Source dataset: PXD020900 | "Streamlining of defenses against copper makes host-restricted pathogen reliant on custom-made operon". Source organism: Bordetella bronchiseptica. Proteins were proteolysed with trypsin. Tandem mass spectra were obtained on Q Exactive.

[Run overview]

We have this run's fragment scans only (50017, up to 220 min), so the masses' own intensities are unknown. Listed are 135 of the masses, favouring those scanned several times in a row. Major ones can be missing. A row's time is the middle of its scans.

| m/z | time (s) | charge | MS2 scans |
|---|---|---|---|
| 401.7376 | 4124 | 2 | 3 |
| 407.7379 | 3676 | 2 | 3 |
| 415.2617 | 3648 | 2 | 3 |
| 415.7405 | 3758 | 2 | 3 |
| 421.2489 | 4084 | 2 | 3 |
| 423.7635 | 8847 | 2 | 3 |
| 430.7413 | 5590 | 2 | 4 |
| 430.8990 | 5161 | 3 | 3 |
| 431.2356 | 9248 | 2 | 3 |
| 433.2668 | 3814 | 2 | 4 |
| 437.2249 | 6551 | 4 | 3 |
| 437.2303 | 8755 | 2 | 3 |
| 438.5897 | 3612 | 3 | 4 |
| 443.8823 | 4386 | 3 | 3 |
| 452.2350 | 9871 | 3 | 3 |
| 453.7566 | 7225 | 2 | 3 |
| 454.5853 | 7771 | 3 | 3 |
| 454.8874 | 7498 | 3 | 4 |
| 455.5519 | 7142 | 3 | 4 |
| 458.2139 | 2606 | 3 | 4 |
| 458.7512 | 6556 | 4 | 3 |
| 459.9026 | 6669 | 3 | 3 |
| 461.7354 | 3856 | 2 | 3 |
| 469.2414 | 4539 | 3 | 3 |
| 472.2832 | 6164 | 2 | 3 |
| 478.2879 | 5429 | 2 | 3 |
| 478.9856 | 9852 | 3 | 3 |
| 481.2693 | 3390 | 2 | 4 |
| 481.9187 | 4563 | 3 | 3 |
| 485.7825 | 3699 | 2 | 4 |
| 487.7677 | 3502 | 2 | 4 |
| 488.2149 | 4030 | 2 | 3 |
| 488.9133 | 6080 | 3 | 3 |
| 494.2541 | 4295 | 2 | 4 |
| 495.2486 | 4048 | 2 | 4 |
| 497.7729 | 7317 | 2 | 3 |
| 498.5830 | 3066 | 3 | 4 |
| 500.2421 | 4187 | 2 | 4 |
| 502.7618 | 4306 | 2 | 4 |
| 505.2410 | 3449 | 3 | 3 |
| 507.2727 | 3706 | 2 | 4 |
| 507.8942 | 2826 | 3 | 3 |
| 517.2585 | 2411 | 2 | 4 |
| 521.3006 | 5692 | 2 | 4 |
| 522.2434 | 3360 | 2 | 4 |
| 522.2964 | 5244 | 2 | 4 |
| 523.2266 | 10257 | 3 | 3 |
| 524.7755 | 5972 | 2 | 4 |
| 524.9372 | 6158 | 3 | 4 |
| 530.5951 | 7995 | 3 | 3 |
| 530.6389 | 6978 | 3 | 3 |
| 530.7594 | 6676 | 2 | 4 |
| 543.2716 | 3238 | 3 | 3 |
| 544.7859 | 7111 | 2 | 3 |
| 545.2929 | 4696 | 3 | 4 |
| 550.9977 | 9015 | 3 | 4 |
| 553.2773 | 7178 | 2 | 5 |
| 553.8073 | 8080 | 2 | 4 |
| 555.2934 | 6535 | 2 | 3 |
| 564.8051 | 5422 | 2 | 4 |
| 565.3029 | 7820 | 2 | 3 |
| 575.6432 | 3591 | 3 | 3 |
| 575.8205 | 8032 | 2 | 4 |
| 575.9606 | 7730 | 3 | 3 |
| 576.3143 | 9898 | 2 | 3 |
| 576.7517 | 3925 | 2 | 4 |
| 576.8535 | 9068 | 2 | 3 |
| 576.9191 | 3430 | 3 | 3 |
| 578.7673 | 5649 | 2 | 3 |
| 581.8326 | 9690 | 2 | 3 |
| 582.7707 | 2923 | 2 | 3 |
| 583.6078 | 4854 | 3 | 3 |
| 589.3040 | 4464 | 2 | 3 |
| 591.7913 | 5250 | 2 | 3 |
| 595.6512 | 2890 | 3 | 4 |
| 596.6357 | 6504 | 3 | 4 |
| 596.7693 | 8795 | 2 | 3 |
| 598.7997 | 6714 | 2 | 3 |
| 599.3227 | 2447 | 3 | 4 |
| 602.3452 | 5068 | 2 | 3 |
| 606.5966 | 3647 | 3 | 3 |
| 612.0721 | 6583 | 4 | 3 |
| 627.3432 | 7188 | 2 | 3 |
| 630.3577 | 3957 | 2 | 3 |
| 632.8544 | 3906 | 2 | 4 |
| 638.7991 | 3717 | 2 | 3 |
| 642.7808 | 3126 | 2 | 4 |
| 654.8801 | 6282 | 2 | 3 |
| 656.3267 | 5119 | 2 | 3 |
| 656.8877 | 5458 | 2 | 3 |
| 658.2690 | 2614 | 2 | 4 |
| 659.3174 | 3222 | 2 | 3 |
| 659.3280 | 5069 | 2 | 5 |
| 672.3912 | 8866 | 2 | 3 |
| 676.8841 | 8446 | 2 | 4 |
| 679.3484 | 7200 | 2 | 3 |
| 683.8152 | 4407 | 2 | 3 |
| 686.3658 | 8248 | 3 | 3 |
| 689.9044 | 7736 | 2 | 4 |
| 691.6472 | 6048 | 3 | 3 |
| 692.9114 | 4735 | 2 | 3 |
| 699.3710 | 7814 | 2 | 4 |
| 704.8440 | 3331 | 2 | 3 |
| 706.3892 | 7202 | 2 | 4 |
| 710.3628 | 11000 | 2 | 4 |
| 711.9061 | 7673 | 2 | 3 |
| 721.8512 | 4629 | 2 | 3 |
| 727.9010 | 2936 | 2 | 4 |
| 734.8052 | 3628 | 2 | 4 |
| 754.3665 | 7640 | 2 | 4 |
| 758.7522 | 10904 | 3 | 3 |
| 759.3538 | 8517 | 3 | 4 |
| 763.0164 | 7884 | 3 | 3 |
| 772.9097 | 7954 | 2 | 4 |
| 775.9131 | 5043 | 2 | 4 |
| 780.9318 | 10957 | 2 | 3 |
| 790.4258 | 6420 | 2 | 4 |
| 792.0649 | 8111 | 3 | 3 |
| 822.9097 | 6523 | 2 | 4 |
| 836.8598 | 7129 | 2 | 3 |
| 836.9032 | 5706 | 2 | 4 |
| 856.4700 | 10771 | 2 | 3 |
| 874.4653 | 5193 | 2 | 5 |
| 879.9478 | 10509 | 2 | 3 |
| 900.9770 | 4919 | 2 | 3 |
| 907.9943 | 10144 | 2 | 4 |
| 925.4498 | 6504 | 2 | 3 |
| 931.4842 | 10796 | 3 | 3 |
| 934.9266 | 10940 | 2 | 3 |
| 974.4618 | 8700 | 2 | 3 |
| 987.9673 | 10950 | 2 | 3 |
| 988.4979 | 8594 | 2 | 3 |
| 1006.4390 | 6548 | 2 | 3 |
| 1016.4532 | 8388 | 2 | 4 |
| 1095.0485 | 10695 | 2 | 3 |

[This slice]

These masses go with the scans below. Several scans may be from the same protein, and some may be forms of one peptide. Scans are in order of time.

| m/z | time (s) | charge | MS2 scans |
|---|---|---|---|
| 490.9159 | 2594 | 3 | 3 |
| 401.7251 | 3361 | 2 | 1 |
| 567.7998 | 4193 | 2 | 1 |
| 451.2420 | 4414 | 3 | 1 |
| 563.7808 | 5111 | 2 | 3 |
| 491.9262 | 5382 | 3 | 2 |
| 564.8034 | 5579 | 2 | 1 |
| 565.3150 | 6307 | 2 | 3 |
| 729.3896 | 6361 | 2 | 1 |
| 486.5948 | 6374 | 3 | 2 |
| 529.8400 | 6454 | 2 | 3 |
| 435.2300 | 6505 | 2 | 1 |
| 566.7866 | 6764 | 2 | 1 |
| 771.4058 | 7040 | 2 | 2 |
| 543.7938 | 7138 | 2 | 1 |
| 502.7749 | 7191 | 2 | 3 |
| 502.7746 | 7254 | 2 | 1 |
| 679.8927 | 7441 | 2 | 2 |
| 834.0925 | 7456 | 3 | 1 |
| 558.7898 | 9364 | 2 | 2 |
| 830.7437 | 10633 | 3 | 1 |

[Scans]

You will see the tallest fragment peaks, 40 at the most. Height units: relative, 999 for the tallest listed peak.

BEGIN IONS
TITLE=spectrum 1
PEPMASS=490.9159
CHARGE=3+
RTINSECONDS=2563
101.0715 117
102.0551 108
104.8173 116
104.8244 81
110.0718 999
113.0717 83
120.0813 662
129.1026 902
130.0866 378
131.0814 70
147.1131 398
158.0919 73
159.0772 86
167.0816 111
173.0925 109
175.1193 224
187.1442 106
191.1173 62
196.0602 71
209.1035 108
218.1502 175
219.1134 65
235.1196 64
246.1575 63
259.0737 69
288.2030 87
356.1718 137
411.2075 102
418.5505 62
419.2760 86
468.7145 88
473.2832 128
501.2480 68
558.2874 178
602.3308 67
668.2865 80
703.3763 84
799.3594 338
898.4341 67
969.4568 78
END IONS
Matches:
  FAHPVRDESDVAK (0.80)
  another sequence or form (0.20)
Fragment ions:
m/z 147.11: y1 +K
m/z 218.15: y2 +A
m/z 558.29: y10^2
m/z 219.11: b2 +FA
m/z 356.17: b3 +H
m/z 129.10: y1-H2O
m/z 130.09: y1-NH3
m/z 501.25: y9-NH3^2
m/z 191.12: a2
m/z 209.10: internal AH
m/z 235.12: internal HP
m/z 102.06: E immonium
m/z 110.07: H immonium
m/z 120.08: F immonium

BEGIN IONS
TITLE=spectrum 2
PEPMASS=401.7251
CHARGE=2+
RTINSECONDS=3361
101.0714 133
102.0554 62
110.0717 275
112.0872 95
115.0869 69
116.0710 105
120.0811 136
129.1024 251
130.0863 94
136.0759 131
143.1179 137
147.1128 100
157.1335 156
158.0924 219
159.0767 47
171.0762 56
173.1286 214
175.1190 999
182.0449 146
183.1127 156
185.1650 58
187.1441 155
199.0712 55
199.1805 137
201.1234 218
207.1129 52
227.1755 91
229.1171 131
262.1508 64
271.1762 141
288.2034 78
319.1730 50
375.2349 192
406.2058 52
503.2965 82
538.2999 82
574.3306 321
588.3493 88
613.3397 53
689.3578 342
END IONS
Matches:
  LDAQSIR (0.95)
Fragment ions:
m/z 175.12: y1 +R
m/z 288.20: y2 +I
m/z 375.23: y3 +S
m/z 503.30: y4 +Q
m/z 574.33: y5 +A
m/z 689.36: y6 +D
m/z 229.12: b2 +LD
m/z 158.09: y1-NH3
m/z 271.18: y2-NH3
m/z 201.12: a2
m/z 101.07: Q immonium
m/z 112.09: R-NH3 immonium

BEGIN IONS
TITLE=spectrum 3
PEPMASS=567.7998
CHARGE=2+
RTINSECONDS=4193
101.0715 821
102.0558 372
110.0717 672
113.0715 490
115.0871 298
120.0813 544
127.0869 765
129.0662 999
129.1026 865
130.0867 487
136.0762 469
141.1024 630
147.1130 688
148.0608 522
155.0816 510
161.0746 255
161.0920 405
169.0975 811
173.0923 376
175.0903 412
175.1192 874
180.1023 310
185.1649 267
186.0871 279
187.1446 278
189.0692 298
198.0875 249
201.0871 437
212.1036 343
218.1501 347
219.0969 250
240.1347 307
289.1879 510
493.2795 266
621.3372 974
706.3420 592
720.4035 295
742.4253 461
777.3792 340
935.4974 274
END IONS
Matches:
  AGAGGTVGAGFAAK (0.99)
Fragment ions:
m/z 147.11: y1 +K
m/z 218.15: y2 +A
m/z 289.19: y3 +A
m/z 493.28: y5 +GF
m/z 621.34: y7 +GA
m/z 720.40: y8 +V
m/z 935.50: y11 +GGT
m/z 129.07: b2 +AG
m/z 129.10: y1-H2O
m/z 130.09: y1-NH3
m/z 101.07: a2
m/z 186.09: internal GAG
m/z 120.08: F immonium

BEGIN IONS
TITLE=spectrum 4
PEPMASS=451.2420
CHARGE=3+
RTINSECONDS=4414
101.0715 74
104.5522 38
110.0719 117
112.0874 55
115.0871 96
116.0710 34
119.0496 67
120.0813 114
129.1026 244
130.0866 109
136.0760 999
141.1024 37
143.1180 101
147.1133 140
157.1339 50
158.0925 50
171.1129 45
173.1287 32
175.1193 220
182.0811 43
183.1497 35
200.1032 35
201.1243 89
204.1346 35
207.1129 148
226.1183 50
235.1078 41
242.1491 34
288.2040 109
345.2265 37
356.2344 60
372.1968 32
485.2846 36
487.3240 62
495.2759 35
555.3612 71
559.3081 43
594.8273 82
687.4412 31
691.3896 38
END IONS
Matches:
  YAQYDRPIVAR (0.99)
Fragment ions:
m/z 175.12: y1 +R
m/z 345.23: y3 +VA
m/z 555.36: y5 +PI
m/z 356.23: y6^2 +R
m/z 495.28: y8^2 +YD
m/z 559.31: y9^2 +Q
m/z 594.83: y10^2 +A
m/z 235.11: b2 +YA
m/z 158.09: y1-NH3
m/z 207.11: a2
m/z 143.12: internal VA-CO
m/z 171.11: internal VA
m/z 200.10: internal AQ
m/z 101.07: Q immonium
m/z 112.09: R-NH3 immonium
m/z 136.08: Y immonium

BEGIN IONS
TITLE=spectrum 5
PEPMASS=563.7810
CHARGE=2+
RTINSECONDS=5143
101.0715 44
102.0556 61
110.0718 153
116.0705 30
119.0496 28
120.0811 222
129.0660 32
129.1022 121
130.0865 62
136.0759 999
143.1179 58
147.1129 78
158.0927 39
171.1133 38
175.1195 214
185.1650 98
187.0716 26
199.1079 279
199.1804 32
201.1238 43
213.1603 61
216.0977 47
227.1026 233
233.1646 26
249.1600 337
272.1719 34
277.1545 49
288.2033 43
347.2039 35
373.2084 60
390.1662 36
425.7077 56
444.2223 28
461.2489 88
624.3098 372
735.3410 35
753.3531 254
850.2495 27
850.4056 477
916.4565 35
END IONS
Matches:
  YLPEYNATR (0.99)
Fragment ions:
m/z 175.12: y1 +R
m/z 347.20: y3 +AT
m/z 461.25: y4 +N
m/z 624.31: y5 +Y
m/z 753.35: y6 +E
m/z 850.41: y7 +P
m/z 425.71: y7^2
m/z 277.15: b2 +YL
m/z 158.09: y1-NH3
m/z 444.22: y4-NH3
m/z 735.34: y6-H2O
m/z 249.16: a2
m/z 199.11: internal PE-CO
m/z 227.10: internal PE
m/z 390.17: internal PEY
m/z 102.06: E immonium
m/z 136.08: Y immonium

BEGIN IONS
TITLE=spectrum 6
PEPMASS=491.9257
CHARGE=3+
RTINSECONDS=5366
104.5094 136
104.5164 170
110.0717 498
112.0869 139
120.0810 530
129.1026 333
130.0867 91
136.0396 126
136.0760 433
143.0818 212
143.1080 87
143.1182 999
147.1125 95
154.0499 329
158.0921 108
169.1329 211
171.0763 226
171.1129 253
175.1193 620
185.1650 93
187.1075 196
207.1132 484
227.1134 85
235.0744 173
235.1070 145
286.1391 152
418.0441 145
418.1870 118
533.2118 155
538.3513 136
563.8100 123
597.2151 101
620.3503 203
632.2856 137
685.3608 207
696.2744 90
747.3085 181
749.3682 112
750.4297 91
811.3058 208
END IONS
Matches:
  SM(+15.99)LYGRPDLLHR (0.90)
Fragment ions:
m/z 175.12: y1 +R
m/z 538.35: y4 +LLH
m/z 750.43: y6 +PD
m/z 563.81: y9^2 +YGR
m/z 620.35: y10^2 +L
m/z 235.07: b2 +SM(+15.99)
m/z 158.09: y1-NH3
m/z 685.36: y11-NH3^2
m/z 171.08: b2-CH4SO
m/z 110.07: H immonium
m/z 112.09: R-NH3 immonium
m/z 136.08: Y immonium

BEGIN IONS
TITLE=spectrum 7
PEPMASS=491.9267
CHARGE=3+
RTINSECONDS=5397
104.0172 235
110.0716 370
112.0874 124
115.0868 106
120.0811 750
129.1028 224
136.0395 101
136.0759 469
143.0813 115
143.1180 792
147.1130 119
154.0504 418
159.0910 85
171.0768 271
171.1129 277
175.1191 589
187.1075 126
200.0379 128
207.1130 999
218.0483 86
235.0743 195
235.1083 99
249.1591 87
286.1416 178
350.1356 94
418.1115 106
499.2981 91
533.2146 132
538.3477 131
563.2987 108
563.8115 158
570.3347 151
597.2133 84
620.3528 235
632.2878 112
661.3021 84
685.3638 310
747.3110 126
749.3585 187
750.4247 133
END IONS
The same precursor as scan 6. Recurring here: scan 6's b2, y1, y4, y6, y9^2 and y10^2.
Matches:
  SM(+15.99)LYGRPDLLHR (0.90)
Fragment ions:
m/z 175.12: y1 +R
m/z 538.35: y4 +LLH
m/z 750.42: y6 +PD
m/z 563.81: y9^2 +YGR
m/z 620.35: y10^2 +L
m/z 235.07: b2 +SM(+15.99)
m/z 685.36: y11-NH3^2
m/z 171.08: b2-CH4SO
m/z 110.07: H immonium
m/z 112.09: R-NH3 immonium
m/z 136.08: Y immonium

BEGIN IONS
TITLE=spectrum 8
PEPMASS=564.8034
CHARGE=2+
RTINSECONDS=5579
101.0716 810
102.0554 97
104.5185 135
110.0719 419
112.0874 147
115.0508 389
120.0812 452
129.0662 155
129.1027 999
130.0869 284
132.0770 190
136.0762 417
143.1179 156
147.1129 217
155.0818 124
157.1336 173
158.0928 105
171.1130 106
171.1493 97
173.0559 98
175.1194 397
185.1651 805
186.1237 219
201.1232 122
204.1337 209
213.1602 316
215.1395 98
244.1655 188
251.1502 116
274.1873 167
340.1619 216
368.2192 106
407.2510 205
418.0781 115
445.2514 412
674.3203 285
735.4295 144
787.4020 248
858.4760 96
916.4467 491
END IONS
Matches: none found

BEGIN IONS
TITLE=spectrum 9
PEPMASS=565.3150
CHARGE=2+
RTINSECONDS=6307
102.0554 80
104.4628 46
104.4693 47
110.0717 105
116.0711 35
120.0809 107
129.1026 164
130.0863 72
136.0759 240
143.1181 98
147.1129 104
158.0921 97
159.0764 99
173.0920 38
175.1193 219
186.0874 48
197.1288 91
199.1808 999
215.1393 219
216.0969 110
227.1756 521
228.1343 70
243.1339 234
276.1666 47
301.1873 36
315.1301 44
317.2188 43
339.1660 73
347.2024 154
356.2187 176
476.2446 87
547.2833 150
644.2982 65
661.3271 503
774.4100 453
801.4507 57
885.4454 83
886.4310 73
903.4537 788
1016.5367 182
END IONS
Matches:
  ILEINAEATR (0.99)
Fragment ions:
m/z 175.12: y1 +R
m/z 276.17: y2 +T
m/z 347.20: y3 +A
m/z 476.24: y4 +E
m/z 547.28: y5 +A
m/z 661.33: y6 +N
m/z 774.41: y7 +I
m/z 903.45: y8 +E
m/z 1016.54: y9 +L
m/z 227.18: b2 +IL
m/z 356.22: b3 +E
m/z 158.09: y1-NH3
m/z 644.30: y6-NH3
m/z 885.45: y8-H2O
m/z 886.43: y8-NH3
m/z 199.18: a2
m/z 173.09: internal AT
m/z 186.09: internal NA
m/z 215.14: internal LE-CO
m/z 228.13: internal IN
m/z 243.13: internal LE
m/z 315.13: internal NAE
m/z 102.06: E immonium

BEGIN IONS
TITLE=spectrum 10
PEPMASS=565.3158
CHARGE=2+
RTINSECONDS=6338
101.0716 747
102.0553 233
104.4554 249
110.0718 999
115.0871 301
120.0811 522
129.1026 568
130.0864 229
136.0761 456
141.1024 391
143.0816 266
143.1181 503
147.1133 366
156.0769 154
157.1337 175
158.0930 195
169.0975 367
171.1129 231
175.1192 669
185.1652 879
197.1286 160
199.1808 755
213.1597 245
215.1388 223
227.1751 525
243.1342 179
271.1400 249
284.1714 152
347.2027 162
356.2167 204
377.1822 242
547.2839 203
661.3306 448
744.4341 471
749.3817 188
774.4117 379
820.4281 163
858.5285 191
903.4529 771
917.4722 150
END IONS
The same precursor as scan 9. The peaks in common include scan 9's b2, b3, y1, y3, y5, y6, y7 and y8.
Matches:
  ILEINAEATR (0.99)
Fragment ions:
m/z 175.12: y1 +R
m/z 347.20: y3 +AT
m/z 547.28: y5 +AE
m/z 661.33: y6 +N
m/z 774.41: y7 +I
m/z 903.45: y8 +E
m/z 227.18: b2 +IL
m/z 356.22: b3 +E
m/z 158.09: y1-NH3
m/z 199.18: a2
m/z 102.06: E immonium

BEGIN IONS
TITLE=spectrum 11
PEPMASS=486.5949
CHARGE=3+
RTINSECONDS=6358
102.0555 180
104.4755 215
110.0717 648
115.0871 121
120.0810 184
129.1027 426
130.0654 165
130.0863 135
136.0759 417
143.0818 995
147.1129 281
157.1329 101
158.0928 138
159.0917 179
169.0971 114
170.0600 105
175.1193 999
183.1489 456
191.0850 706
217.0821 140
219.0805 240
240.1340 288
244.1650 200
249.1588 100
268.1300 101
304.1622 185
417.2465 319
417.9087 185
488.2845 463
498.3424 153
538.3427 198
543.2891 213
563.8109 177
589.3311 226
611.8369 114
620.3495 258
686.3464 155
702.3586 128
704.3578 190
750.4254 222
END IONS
Against scan 6, this peptide measures about 15.99 Da lighter. The peaks in common include scan 6's y1, y4, y6, y9^2 and y10^2. Shifted by that mass: scan 6's b2 to 219.08.
Matches:
  SMLYGRPDLLHR (0.90)
Fragment ions:
m/z 175.12: y1 +R
m/z 538.34: y4 +LLH
m/z 750.43: y6 +PD
m/z 563.81: y9^2 +YGR
m/z 620.35: y10^2 +L
m/z 219.08: b2 +SM
m/z 158.09: y1-NH3
m/z 611.84: y10-NH3^2
m/z 191.09: a2
m/z 110.07: H immonium
m/z 136.08: Y immonium

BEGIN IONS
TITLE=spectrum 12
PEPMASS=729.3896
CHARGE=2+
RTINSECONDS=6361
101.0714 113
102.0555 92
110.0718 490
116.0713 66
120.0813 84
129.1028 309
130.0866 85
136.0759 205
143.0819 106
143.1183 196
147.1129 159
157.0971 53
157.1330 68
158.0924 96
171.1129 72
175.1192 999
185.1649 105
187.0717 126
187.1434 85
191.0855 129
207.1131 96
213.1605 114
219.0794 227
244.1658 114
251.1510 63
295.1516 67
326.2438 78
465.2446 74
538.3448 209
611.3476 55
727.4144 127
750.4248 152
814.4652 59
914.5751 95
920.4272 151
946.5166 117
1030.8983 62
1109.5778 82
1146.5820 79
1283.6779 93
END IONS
The same neutral mass as scan 11, in a different charge state and at about the same time. The peaks in common include that scan's b2, y1, y4 and y6.
Matches:
  SMLYGRPDLLHR (0.90)
Fragment ions:
m/z 175.12: y1 +R
m/z 538.34: y4 +LLH
m/z 750.42: y6 +PD
m/z 219.08: b2 +SM
m/z 920.43: b8
m/z 158.09: y1-NH3
m/z 295.15: y2-NH3
m/z 946.52: y8-NH3
m/z 1109.58: y9-NH3
m/z 611.35: y10-H2O^2
m/z 191.09: a2
m/z 251.15: internal LH
m/z 110.07: H immonium
m/z 136.08: Y immonium

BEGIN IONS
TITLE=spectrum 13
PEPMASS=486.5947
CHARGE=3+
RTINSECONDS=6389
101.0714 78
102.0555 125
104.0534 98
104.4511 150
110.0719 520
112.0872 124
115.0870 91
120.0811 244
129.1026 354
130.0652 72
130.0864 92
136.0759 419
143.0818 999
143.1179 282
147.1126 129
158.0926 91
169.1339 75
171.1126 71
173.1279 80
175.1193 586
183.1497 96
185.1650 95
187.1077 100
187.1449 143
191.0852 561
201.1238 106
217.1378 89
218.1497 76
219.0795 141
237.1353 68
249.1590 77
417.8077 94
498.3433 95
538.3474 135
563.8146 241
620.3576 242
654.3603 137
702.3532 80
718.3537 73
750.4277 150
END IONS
Same precursor as scan 11. Recurring here: scan 11's b2, y1, y4, y6, y9^2 and y10^2.
Matches:
  SMLYGRPDLLHR (0.90)
Fragment ions:
m/z 175.12: y1 +R
m/z 538.35: y4 +LLH
m/z 750.43: y6 +PD
m/z 563.81: y9^2 +YGR
m/z 620.36: y10^2 +L
m/z 219.08: b2 +SM
m/z 158.09: y1-NH3
m/z 191.09: a2
m/z 104.05: M immonium
m/z 110.07: H immonium
m/z 112.09: R-NH3 immonium
m/z 136.08: Y immonium

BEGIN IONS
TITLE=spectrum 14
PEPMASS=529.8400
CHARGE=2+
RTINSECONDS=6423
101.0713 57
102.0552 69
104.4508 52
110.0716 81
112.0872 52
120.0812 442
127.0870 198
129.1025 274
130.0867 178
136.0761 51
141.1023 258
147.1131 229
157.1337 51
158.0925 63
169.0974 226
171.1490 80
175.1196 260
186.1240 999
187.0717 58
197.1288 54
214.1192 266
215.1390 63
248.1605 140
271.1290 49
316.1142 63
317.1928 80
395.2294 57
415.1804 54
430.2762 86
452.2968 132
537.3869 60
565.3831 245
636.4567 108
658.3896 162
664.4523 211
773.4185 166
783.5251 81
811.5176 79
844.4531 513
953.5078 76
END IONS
Matches:
  RVPVIVFTK (0.99)
Fragment ions:
m/z 147.11: y1 +K
m/z 248.16: y2 +T
m/z 395.23: y3 +F
m/z 452.30: b4
m/z 565.38: b5 +I
m/z 664.45: b6 +V
m/z 811.52: b7 +F
m/z 129.10: y1-H2O
m/z 130.09: y1-NH3
m/z 537.39: a5
m/z 636.46: a6
m/z 783.53: a7
m/z 112.09: R-NH3 immonium
m/z 120.08: F immonium
Probably mixed in: NVADEVIAAR, 2+, precursor 529.29. Ions: y1 175.12, b2 214.12, y3 317.19, y4 430.28, y6 658.39, y7 773.42, y8 844.45

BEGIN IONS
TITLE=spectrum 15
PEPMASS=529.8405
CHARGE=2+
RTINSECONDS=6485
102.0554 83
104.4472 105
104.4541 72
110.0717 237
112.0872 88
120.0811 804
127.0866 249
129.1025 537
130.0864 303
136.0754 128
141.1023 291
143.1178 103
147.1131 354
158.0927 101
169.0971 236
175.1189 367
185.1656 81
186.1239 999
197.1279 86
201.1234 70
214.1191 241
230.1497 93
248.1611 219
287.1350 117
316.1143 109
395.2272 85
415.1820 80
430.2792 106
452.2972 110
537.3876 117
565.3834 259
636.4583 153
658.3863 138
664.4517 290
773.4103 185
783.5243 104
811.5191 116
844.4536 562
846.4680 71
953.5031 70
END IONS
Same precursor as scan 14. Shared peaks include scan 14's b4, b5, b6, b7, y1, y2 and y3.
Matches:
  RVPVIVFTK (0.99)
Fragment ions:
m/z 147.11: y1 +K
m/z 248.16: y2 +T
m/z 395.23: y3 +F
m/z 452.30: b4
m/z 565.38: b5 +I
m/z 664.45: b6 +V
m/z 811.52: b7 +F
m/z 129.10: y1-H2O
m/z 130.09: y1-NH3
m/z 230.15: y2-H2O
m/z 537.39: a5
m/z 636.46: a6
m/z 783.52: a7
m/z 112.09: R-NH3 immonium
m/z 120.08: F immonium

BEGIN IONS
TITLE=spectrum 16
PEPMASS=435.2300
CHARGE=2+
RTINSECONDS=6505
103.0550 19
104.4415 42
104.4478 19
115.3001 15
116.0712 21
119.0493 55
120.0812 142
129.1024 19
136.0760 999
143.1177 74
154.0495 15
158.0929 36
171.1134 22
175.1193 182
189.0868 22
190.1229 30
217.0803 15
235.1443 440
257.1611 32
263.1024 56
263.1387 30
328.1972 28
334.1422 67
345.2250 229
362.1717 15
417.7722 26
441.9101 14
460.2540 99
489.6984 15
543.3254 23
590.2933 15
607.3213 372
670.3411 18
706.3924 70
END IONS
Matches:
  YVFDAVR (0.99)
Fragment ions:
m/z 175.12: y1 +R
m/z 345.23: y3 +AV
m/z 460.25: y4 +D
m/z 607.32: y5 +F
m/z 706.39: y6 +V
m/z 263.14: b2 +YV
m/z 158.09: y1-NH3
m/z 257.16: y2-NH3
m/z 328.20: y3-NH3
m/z 590.29: y5-NH3
m/z 235.14: a2
m/z 143.12: internal AV-CO
m/z 171.11: internal AV
m/z 263.10: internal FD
m/z 334.14: internal FDA
m/z 362.17: internal VFD
m/z 120.08: F immonium
m/z 136.08: Y immonium

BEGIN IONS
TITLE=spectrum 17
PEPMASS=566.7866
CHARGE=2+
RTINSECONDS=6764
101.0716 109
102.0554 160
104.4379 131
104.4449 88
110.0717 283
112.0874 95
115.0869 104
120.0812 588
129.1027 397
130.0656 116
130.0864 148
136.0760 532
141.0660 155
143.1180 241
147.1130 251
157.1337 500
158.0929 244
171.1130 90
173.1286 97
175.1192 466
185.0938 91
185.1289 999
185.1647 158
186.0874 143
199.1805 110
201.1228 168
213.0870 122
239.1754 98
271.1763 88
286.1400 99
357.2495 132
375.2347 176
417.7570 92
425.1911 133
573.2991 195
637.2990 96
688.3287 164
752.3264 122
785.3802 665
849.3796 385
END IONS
Matches:
  LAVPDM(+15.99)DSLR (0.99)
Fragment ions:
m/z 175.12: y1 +R
m/z 375.23: y3 +SL
m/z 637.30: y5 +M(+15.99)D
m/z 752.33: y6 +D
m/z 849.38: y7 +P
m/z 425.19: y7^2
m/z 185.13: b2 +LA
m/z 158.09: y1-NH3
m/z 271.18: y2-NH3
m/z 573.30: y5-CH4SO
m/z 688.33: y6-CH4SO
m/z 785.38: y7-CH4SO
m/z 157.13: a2
m/z 112.09: R-NH3 immonium

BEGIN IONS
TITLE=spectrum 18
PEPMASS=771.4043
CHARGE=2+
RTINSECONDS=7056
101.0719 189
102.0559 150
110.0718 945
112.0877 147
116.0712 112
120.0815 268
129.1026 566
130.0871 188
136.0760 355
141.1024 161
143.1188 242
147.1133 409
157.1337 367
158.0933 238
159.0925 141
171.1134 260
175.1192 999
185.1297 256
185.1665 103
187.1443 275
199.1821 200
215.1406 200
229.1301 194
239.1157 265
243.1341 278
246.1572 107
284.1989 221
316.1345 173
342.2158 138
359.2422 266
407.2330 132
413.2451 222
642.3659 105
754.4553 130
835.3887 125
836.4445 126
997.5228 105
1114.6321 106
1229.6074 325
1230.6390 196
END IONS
Matches: no confident match

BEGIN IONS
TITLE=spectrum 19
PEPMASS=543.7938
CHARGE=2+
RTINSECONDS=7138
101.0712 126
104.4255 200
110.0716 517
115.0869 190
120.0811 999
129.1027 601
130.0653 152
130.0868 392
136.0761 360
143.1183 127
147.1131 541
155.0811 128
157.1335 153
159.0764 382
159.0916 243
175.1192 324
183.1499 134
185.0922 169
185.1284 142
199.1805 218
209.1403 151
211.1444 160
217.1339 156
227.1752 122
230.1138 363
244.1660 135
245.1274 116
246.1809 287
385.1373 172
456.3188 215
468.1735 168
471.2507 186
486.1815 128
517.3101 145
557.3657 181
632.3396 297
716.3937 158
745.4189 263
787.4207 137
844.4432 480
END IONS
Matches: not identified

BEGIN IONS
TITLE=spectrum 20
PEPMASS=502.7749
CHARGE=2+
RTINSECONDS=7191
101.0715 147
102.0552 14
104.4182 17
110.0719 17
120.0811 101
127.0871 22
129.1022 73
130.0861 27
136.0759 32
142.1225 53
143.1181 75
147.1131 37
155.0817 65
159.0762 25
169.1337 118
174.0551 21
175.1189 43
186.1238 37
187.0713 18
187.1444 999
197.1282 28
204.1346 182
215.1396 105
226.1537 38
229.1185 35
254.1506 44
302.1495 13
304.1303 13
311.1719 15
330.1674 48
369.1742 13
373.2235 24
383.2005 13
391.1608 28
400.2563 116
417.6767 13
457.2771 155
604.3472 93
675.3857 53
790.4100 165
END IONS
Matches:
  TLDAFGPVGK (0.99)
Fragment ions:
m/z 147.11: y1 +K
m/z 204.13: y2 +G
m/z 400.26: y4 +PV
m/z 457.28: y5 +G
m/z 604.35: y6 +F
m/z 675.39: y7 +A
m/z 790.41: y8 +D
m/z 215.14: b2 +TL
m/z 330.17: b3 +D
m/z 129.10: y1-H2O
m/z 130.09: y1-NH3
m/z 186.12: y2-H2O
m/z 197.13: b2-H2O
m/z 187.14: a2
m/z 127.09: internal GP-CO
m/z 155.08: internal GP
m/z 159.08: internal DA-CO
m/z 187.07: internal DA
m/z 229.12: internal LD
m/z 254.15: internal GPV
m/z 302.15: internal FGP
m/z 311.17: internal GPVG
m/z 391.16: internal DAFG
m/z 120.08: F immonium

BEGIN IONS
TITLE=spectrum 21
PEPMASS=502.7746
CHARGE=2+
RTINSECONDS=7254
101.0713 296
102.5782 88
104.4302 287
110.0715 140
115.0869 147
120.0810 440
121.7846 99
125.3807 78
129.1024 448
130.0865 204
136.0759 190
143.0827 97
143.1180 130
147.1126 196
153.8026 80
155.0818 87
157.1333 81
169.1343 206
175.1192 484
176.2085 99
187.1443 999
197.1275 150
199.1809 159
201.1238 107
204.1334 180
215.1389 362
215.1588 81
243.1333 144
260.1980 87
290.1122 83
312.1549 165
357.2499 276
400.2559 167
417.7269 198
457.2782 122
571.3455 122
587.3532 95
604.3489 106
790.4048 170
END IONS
Same precursor as scan 20. Shared peaks include scan 20's b2, y1, y2, y4, y5, y6 and y8.
Matches:
  TLDAFGPVGK (0.99)
Fragment ions:
m/z 147.11: y1 +K
m/z 204.13: y2 +G
m/z 400.26: y4 +PV
m/z 457.28: y5 +G
m/z 604.35: y6 +F
m/z 790.40: y8 +DA
m/z 215.14: b2 +TL
m/z 129.10: y1-H2O
m/z 130.09: y1-NH3
m/z 197.13: b2-H2O
m/z 312.15: b3-H2O
m/z 187.14: a2
m/z 155.08: internal GP
m/z 120.08: F immonium

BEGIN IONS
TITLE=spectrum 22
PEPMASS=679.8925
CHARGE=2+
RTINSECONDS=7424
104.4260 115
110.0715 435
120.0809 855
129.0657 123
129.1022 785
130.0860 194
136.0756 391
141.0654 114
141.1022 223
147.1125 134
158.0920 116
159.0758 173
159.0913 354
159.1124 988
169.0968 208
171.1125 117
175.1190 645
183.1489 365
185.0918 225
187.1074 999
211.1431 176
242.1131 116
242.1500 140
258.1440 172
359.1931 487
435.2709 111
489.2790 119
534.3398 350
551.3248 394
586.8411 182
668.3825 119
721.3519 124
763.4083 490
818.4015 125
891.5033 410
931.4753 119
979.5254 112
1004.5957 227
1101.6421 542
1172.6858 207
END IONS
Matches:
  SVAPLKNDVFLR (0.99)
Fragment ions:
m/z 175.12: y1 +R
m/z 435.27: y3 +FL
m/z 534.34: y4 +V
m/z 763.41: y6 +ND
m/z 891.50: y7 +K
m/z 1004.60: y8 +L
m/z 1101.64: y9 +P
m/z 551.32: y9^2
m/z 1172.69: y10 +A
m/z 586.84: y10^2
m/z 187.11: b2 +SV
m/z 258.14: b3 +A
m/z 158.09: y1-NH3
m/z 169.10: b2-H2O
m/z 159.11: a2
m/z 171.11: internal VA
m/z 183.15: internal PL-CO
m/z 211.14: internal PL
m/z 120.08: F immonium

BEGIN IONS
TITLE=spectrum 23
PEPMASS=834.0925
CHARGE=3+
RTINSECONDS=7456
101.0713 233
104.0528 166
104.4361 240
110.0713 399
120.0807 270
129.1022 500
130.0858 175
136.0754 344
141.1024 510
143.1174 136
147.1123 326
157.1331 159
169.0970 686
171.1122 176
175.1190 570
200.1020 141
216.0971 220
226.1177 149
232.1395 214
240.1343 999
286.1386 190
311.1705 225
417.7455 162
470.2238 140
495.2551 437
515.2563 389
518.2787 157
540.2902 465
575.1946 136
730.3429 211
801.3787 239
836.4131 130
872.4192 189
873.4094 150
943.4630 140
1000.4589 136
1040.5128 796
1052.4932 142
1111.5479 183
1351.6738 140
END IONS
Matches:
  LAPAAETPPTAQPAAAPAAASQPGEGR at M+2 (0.85)
  another sequence or form (0.15)
Fragment ions:
m/z 175.12: y1 +R
m/z 232.14: y2 +G
m/z 515.26: y5 +PGE
m/z 730.34: y7 +SQ
m/z 801.38: y8 +A
m/z 872.42: y9 +A
m/z 943.46: y10 +A
m/z 1040.51: y11 +P
m/z 1111.55: y12 +A
m/z 157.13: a2
m/z 240.13: internal APA
m/z 311.17: internal APAA
m/z 470.22: internal PAAET
m/z 495.26: internal PPTAQ
m/z 101.07: Q immonium

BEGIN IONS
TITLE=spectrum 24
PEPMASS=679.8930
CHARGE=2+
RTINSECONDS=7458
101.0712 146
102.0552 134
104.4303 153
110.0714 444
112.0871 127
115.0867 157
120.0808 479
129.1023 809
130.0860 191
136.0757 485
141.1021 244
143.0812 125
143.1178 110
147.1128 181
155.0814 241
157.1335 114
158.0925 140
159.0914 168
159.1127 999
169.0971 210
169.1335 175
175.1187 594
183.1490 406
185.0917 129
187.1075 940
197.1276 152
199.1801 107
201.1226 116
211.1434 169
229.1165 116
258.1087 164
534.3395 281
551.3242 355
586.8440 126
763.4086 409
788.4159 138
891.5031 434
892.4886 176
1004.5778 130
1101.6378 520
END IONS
Same precursor as scan 22. Shared peaks include scan 22's y1, y4, y6, y7, y8, y9, y9^2 and y10^2.
Matches:
  SVAPLKNDVFLR (0.99)
Fragment ions:
m/z 175.12: y1 +R
m/z 534.34: y4 +VFL
m/z 763.41: y6 +ND
m/z 891.50: y7 +K
m/z 1004.58: y8 +L
m/z 1101.64: y9 +P
m/z 551.32: y9^2
m/z 586.84: y10^2 +A
m/z 187.11: b2 +SV
m/z 158.09: y1-NH3
m/z 169.10: b2-H2O
m/z 159.11: a2
m/z 183.15: internal PL-CO
m/z 211.14: internal PL
m/z 112.09: R-NH3 immonium
m/z 120.08: F immonium

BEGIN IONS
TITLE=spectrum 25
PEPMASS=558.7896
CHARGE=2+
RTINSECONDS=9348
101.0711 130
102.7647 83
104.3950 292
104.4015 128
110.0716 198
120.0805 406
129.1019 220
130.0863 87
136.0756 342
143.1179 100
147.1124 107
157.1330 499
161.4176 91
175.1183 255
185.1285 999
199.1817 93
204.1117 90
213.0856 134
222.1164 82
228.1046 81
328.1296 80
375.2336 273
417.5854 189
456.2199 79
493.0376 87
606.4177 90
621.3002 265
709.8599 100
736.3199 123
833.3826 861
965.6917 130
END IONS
Relative to scan 17, the neutral mass is about 15.99 Da lighter. Recurring here: that scan's b2, y1 and y3. Shifted by that mass: scan 17's y5 to 621.30, y6 to 736.32, y7 to 833.38.
Matches:
  LAVPDMDSLR (0.99)
Fragment ions:
m/z 175.12: y1 +R
m/z 375.23: y3 +SL
m/z 621.30: y5 +MD
m/z 736.32: y6 +D
m/z 833.38: y7 +P
m/z 185.13: b2 +LA
m/z 157.13: a2
m/z 213.09: internal PD

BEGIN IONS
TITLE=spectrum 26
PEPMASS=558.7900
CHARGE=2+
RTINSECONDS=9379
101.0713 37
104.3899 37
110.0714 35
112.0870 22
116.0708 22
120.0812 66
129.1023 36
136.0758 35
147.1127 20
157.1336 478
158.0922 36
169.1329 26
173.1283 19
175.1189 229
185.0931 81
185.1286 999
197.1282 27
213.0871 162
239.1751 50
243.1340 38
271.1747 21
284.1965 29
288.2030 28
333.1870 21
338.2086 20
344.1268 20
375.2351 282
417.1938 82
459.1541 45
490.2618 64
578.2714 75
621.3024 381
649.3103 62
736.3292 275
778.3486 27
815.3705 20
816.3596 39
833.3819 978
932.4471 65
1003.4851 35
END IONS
The same precursor as scan 25. Shared peaks include that scan's b2, y1, y3, y5, y6 and y7.
Matches:
  LAVPDMDSLR (0.99)
Fragment ions:
m/z 175.12: y1 +R
m/z 288.20: y2 +L
m/z 375.24: y3 +S
m/z 490.26: y4 +D
m/z 621.30: y5 +M
m/z 736.33: y6 +D
m/z 833.38: y7 +P
m/z 417.19: y7^2
m/z 932.45: y8 +V
m/z 1003.49: y9 +A
m/z 185.13: b2 +LA
m/z 284.20: b3 +V
m/z 158.09: y1-NH3
m/z 271.17: y2-NH3
m/z 815.37: y7-H2O
m/z 816.36: y7-NH3
m/z 157.13: a2
m/z 169.13: internal VP-CO
m/z 185.09: internal PD-CO
m/z 197.13: internal VP
m/z 213.09: internal PD
m/z 344.13: internal PDM
m/z 459.15: internal PDMD
m/z 112.09: R-NH3 immonium

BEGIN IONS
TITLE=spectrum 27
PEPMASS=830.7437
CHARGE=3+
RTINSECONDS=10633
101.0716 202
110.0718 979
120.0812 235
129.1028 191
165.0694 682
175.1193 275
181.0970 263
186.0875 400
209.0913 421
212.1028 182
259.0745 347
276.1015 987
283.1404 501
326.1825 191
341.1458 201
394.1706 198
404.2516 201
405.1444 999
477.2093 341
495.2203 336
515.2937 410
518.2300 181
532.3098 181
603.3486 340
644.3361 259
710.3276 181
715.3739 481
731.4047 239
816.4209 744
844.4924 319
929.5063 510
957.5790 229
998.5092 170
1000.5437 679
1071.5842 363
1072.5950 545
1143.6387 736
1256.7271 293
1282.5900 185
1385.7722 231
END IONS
Matches:
  (-17.03)-QPGQTFELHFNHAALTAETAPAR (0.99)
Fragment ions:
m/z 175.12: y1 +R
m/z 515.29: y5
m/z 644.34: y6 +E
m/z 715.37: y7 +A
m/z 816.42: y8 +T
m/z 929.51: y9 +L
m/z 1000.54: y10 +A
m/z 1071.58: y11 +A
m/z 998.51: y18^2
m/z 209.09: b2 +(-17.03)-QP
m/z 394.17: b4 +GQ
m/z 495.22: b5 +T
m/z 1282.59: b11
m/z 710.33: b12^2 +H
m/z 326.18: y3-NH3
m/z 477.21: b5-H2O
m/z 181.10: a2
m/z 186.09: internal GQ
m/z 283.14: internal PGQ
m/z 101.07: Q immonium
m/z 110.07: H immonium
m/z 120.08: F immonium
Probably mixed in: M(+15.99)QEIADILQAQGSLK, 2+, precursor 830.93. Ions: b2 276.10, y4 404.25, b3 405.14, b4 518.23, y5 532.31, y6 603.35, y7 731.40, y8 844.49, y9 957.58, y10 1072.60, y11 1143.64, y12 1256.73, y13 1385.77

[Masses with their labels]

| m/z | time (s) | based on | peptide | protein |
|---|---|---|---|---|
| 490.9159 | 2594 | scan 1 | FAHPVRDESDVAK (uncertain) | hemE, if the peptide is right |
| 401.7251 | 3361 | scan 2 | LDAQSIR | N-acetyltransferase YedL (A0ABR4REM5) |
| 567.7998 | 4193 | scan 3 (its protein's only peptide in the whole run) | AGAGGTVGAGFAAK | Tripartite tricarboxylate transporter family receptor (A0ABR4RBS2) (rests on one peptide) |
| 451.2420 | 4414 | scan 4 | YAQYDRPIVAR | N-acetyltransferase YedL (A0ABR4REM5) |
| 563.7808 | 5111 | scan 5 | YLPEYNATR | hemE |
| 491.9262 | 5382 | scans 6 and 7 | SM(+15.99)LYGRPDLLHR | hemE |
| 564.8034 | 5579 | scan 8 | not assigned | - |
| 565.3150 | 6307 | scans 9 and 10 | ILEINAEATR | hemE |
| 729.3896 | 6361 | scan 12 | SMLYGRPDLLHR | hemE |
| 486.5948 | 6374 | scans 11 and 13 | SMLYGRPDLLHR | hemE |
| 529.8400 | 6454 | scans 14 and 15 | RVPVIVFTK | hemE |
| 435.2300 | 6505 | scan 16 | YVFDAVR | hemE |
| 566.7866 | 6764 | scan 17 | LAVPDM(+15.99)DSLR | hemE |
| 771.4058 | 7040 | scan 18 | not assigned | - |
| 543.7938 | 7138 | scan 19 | not assigned | - |
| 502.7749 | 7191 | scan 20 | TLDAFGPVGK | hemE |
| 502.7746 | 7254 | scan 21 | TLDAFGPVGK | hemE |
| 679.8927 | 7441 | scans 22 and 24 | SVAPLKNDVFLR | hemE |
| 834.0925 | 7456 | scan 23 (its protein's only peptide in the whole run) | LAPAAETPPTAQPAAAPAAASQPGEGR at M+2 | Ankyrin repeat protein (A0ABR4RHN2) (rests on one peptide) |
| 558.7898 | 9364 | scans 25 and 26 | LAVPDMDSLR | hemE |
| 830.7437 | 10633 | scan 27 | (-17.03)-QPGQTFELHFNHAALTAETAPAR | N-acetyltransferase YedL (A0ABR4REM5) |

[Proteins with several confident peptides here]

- Scans 2, 4 and 27: 3 peptides of N-acetyltransferase YedL (L490_2206, A0ABR4REM5). These scans cover residues 16-22 and 56-89 of its 183 residues.
- Scans 5, 6, 7, 9, 10, 11, 12, 13, 14, 15, 16, 17, 20, 21, 22, 24, 25 and 26: 8 peptides of Uroporphyrinogen decarboxylase (hemE, Q7WEN2). These scans cover residues 2-13, 34-42, 114-130, 170-191, 243-251 and 312-321 of its 358 residues. Scan 1 may belong here too.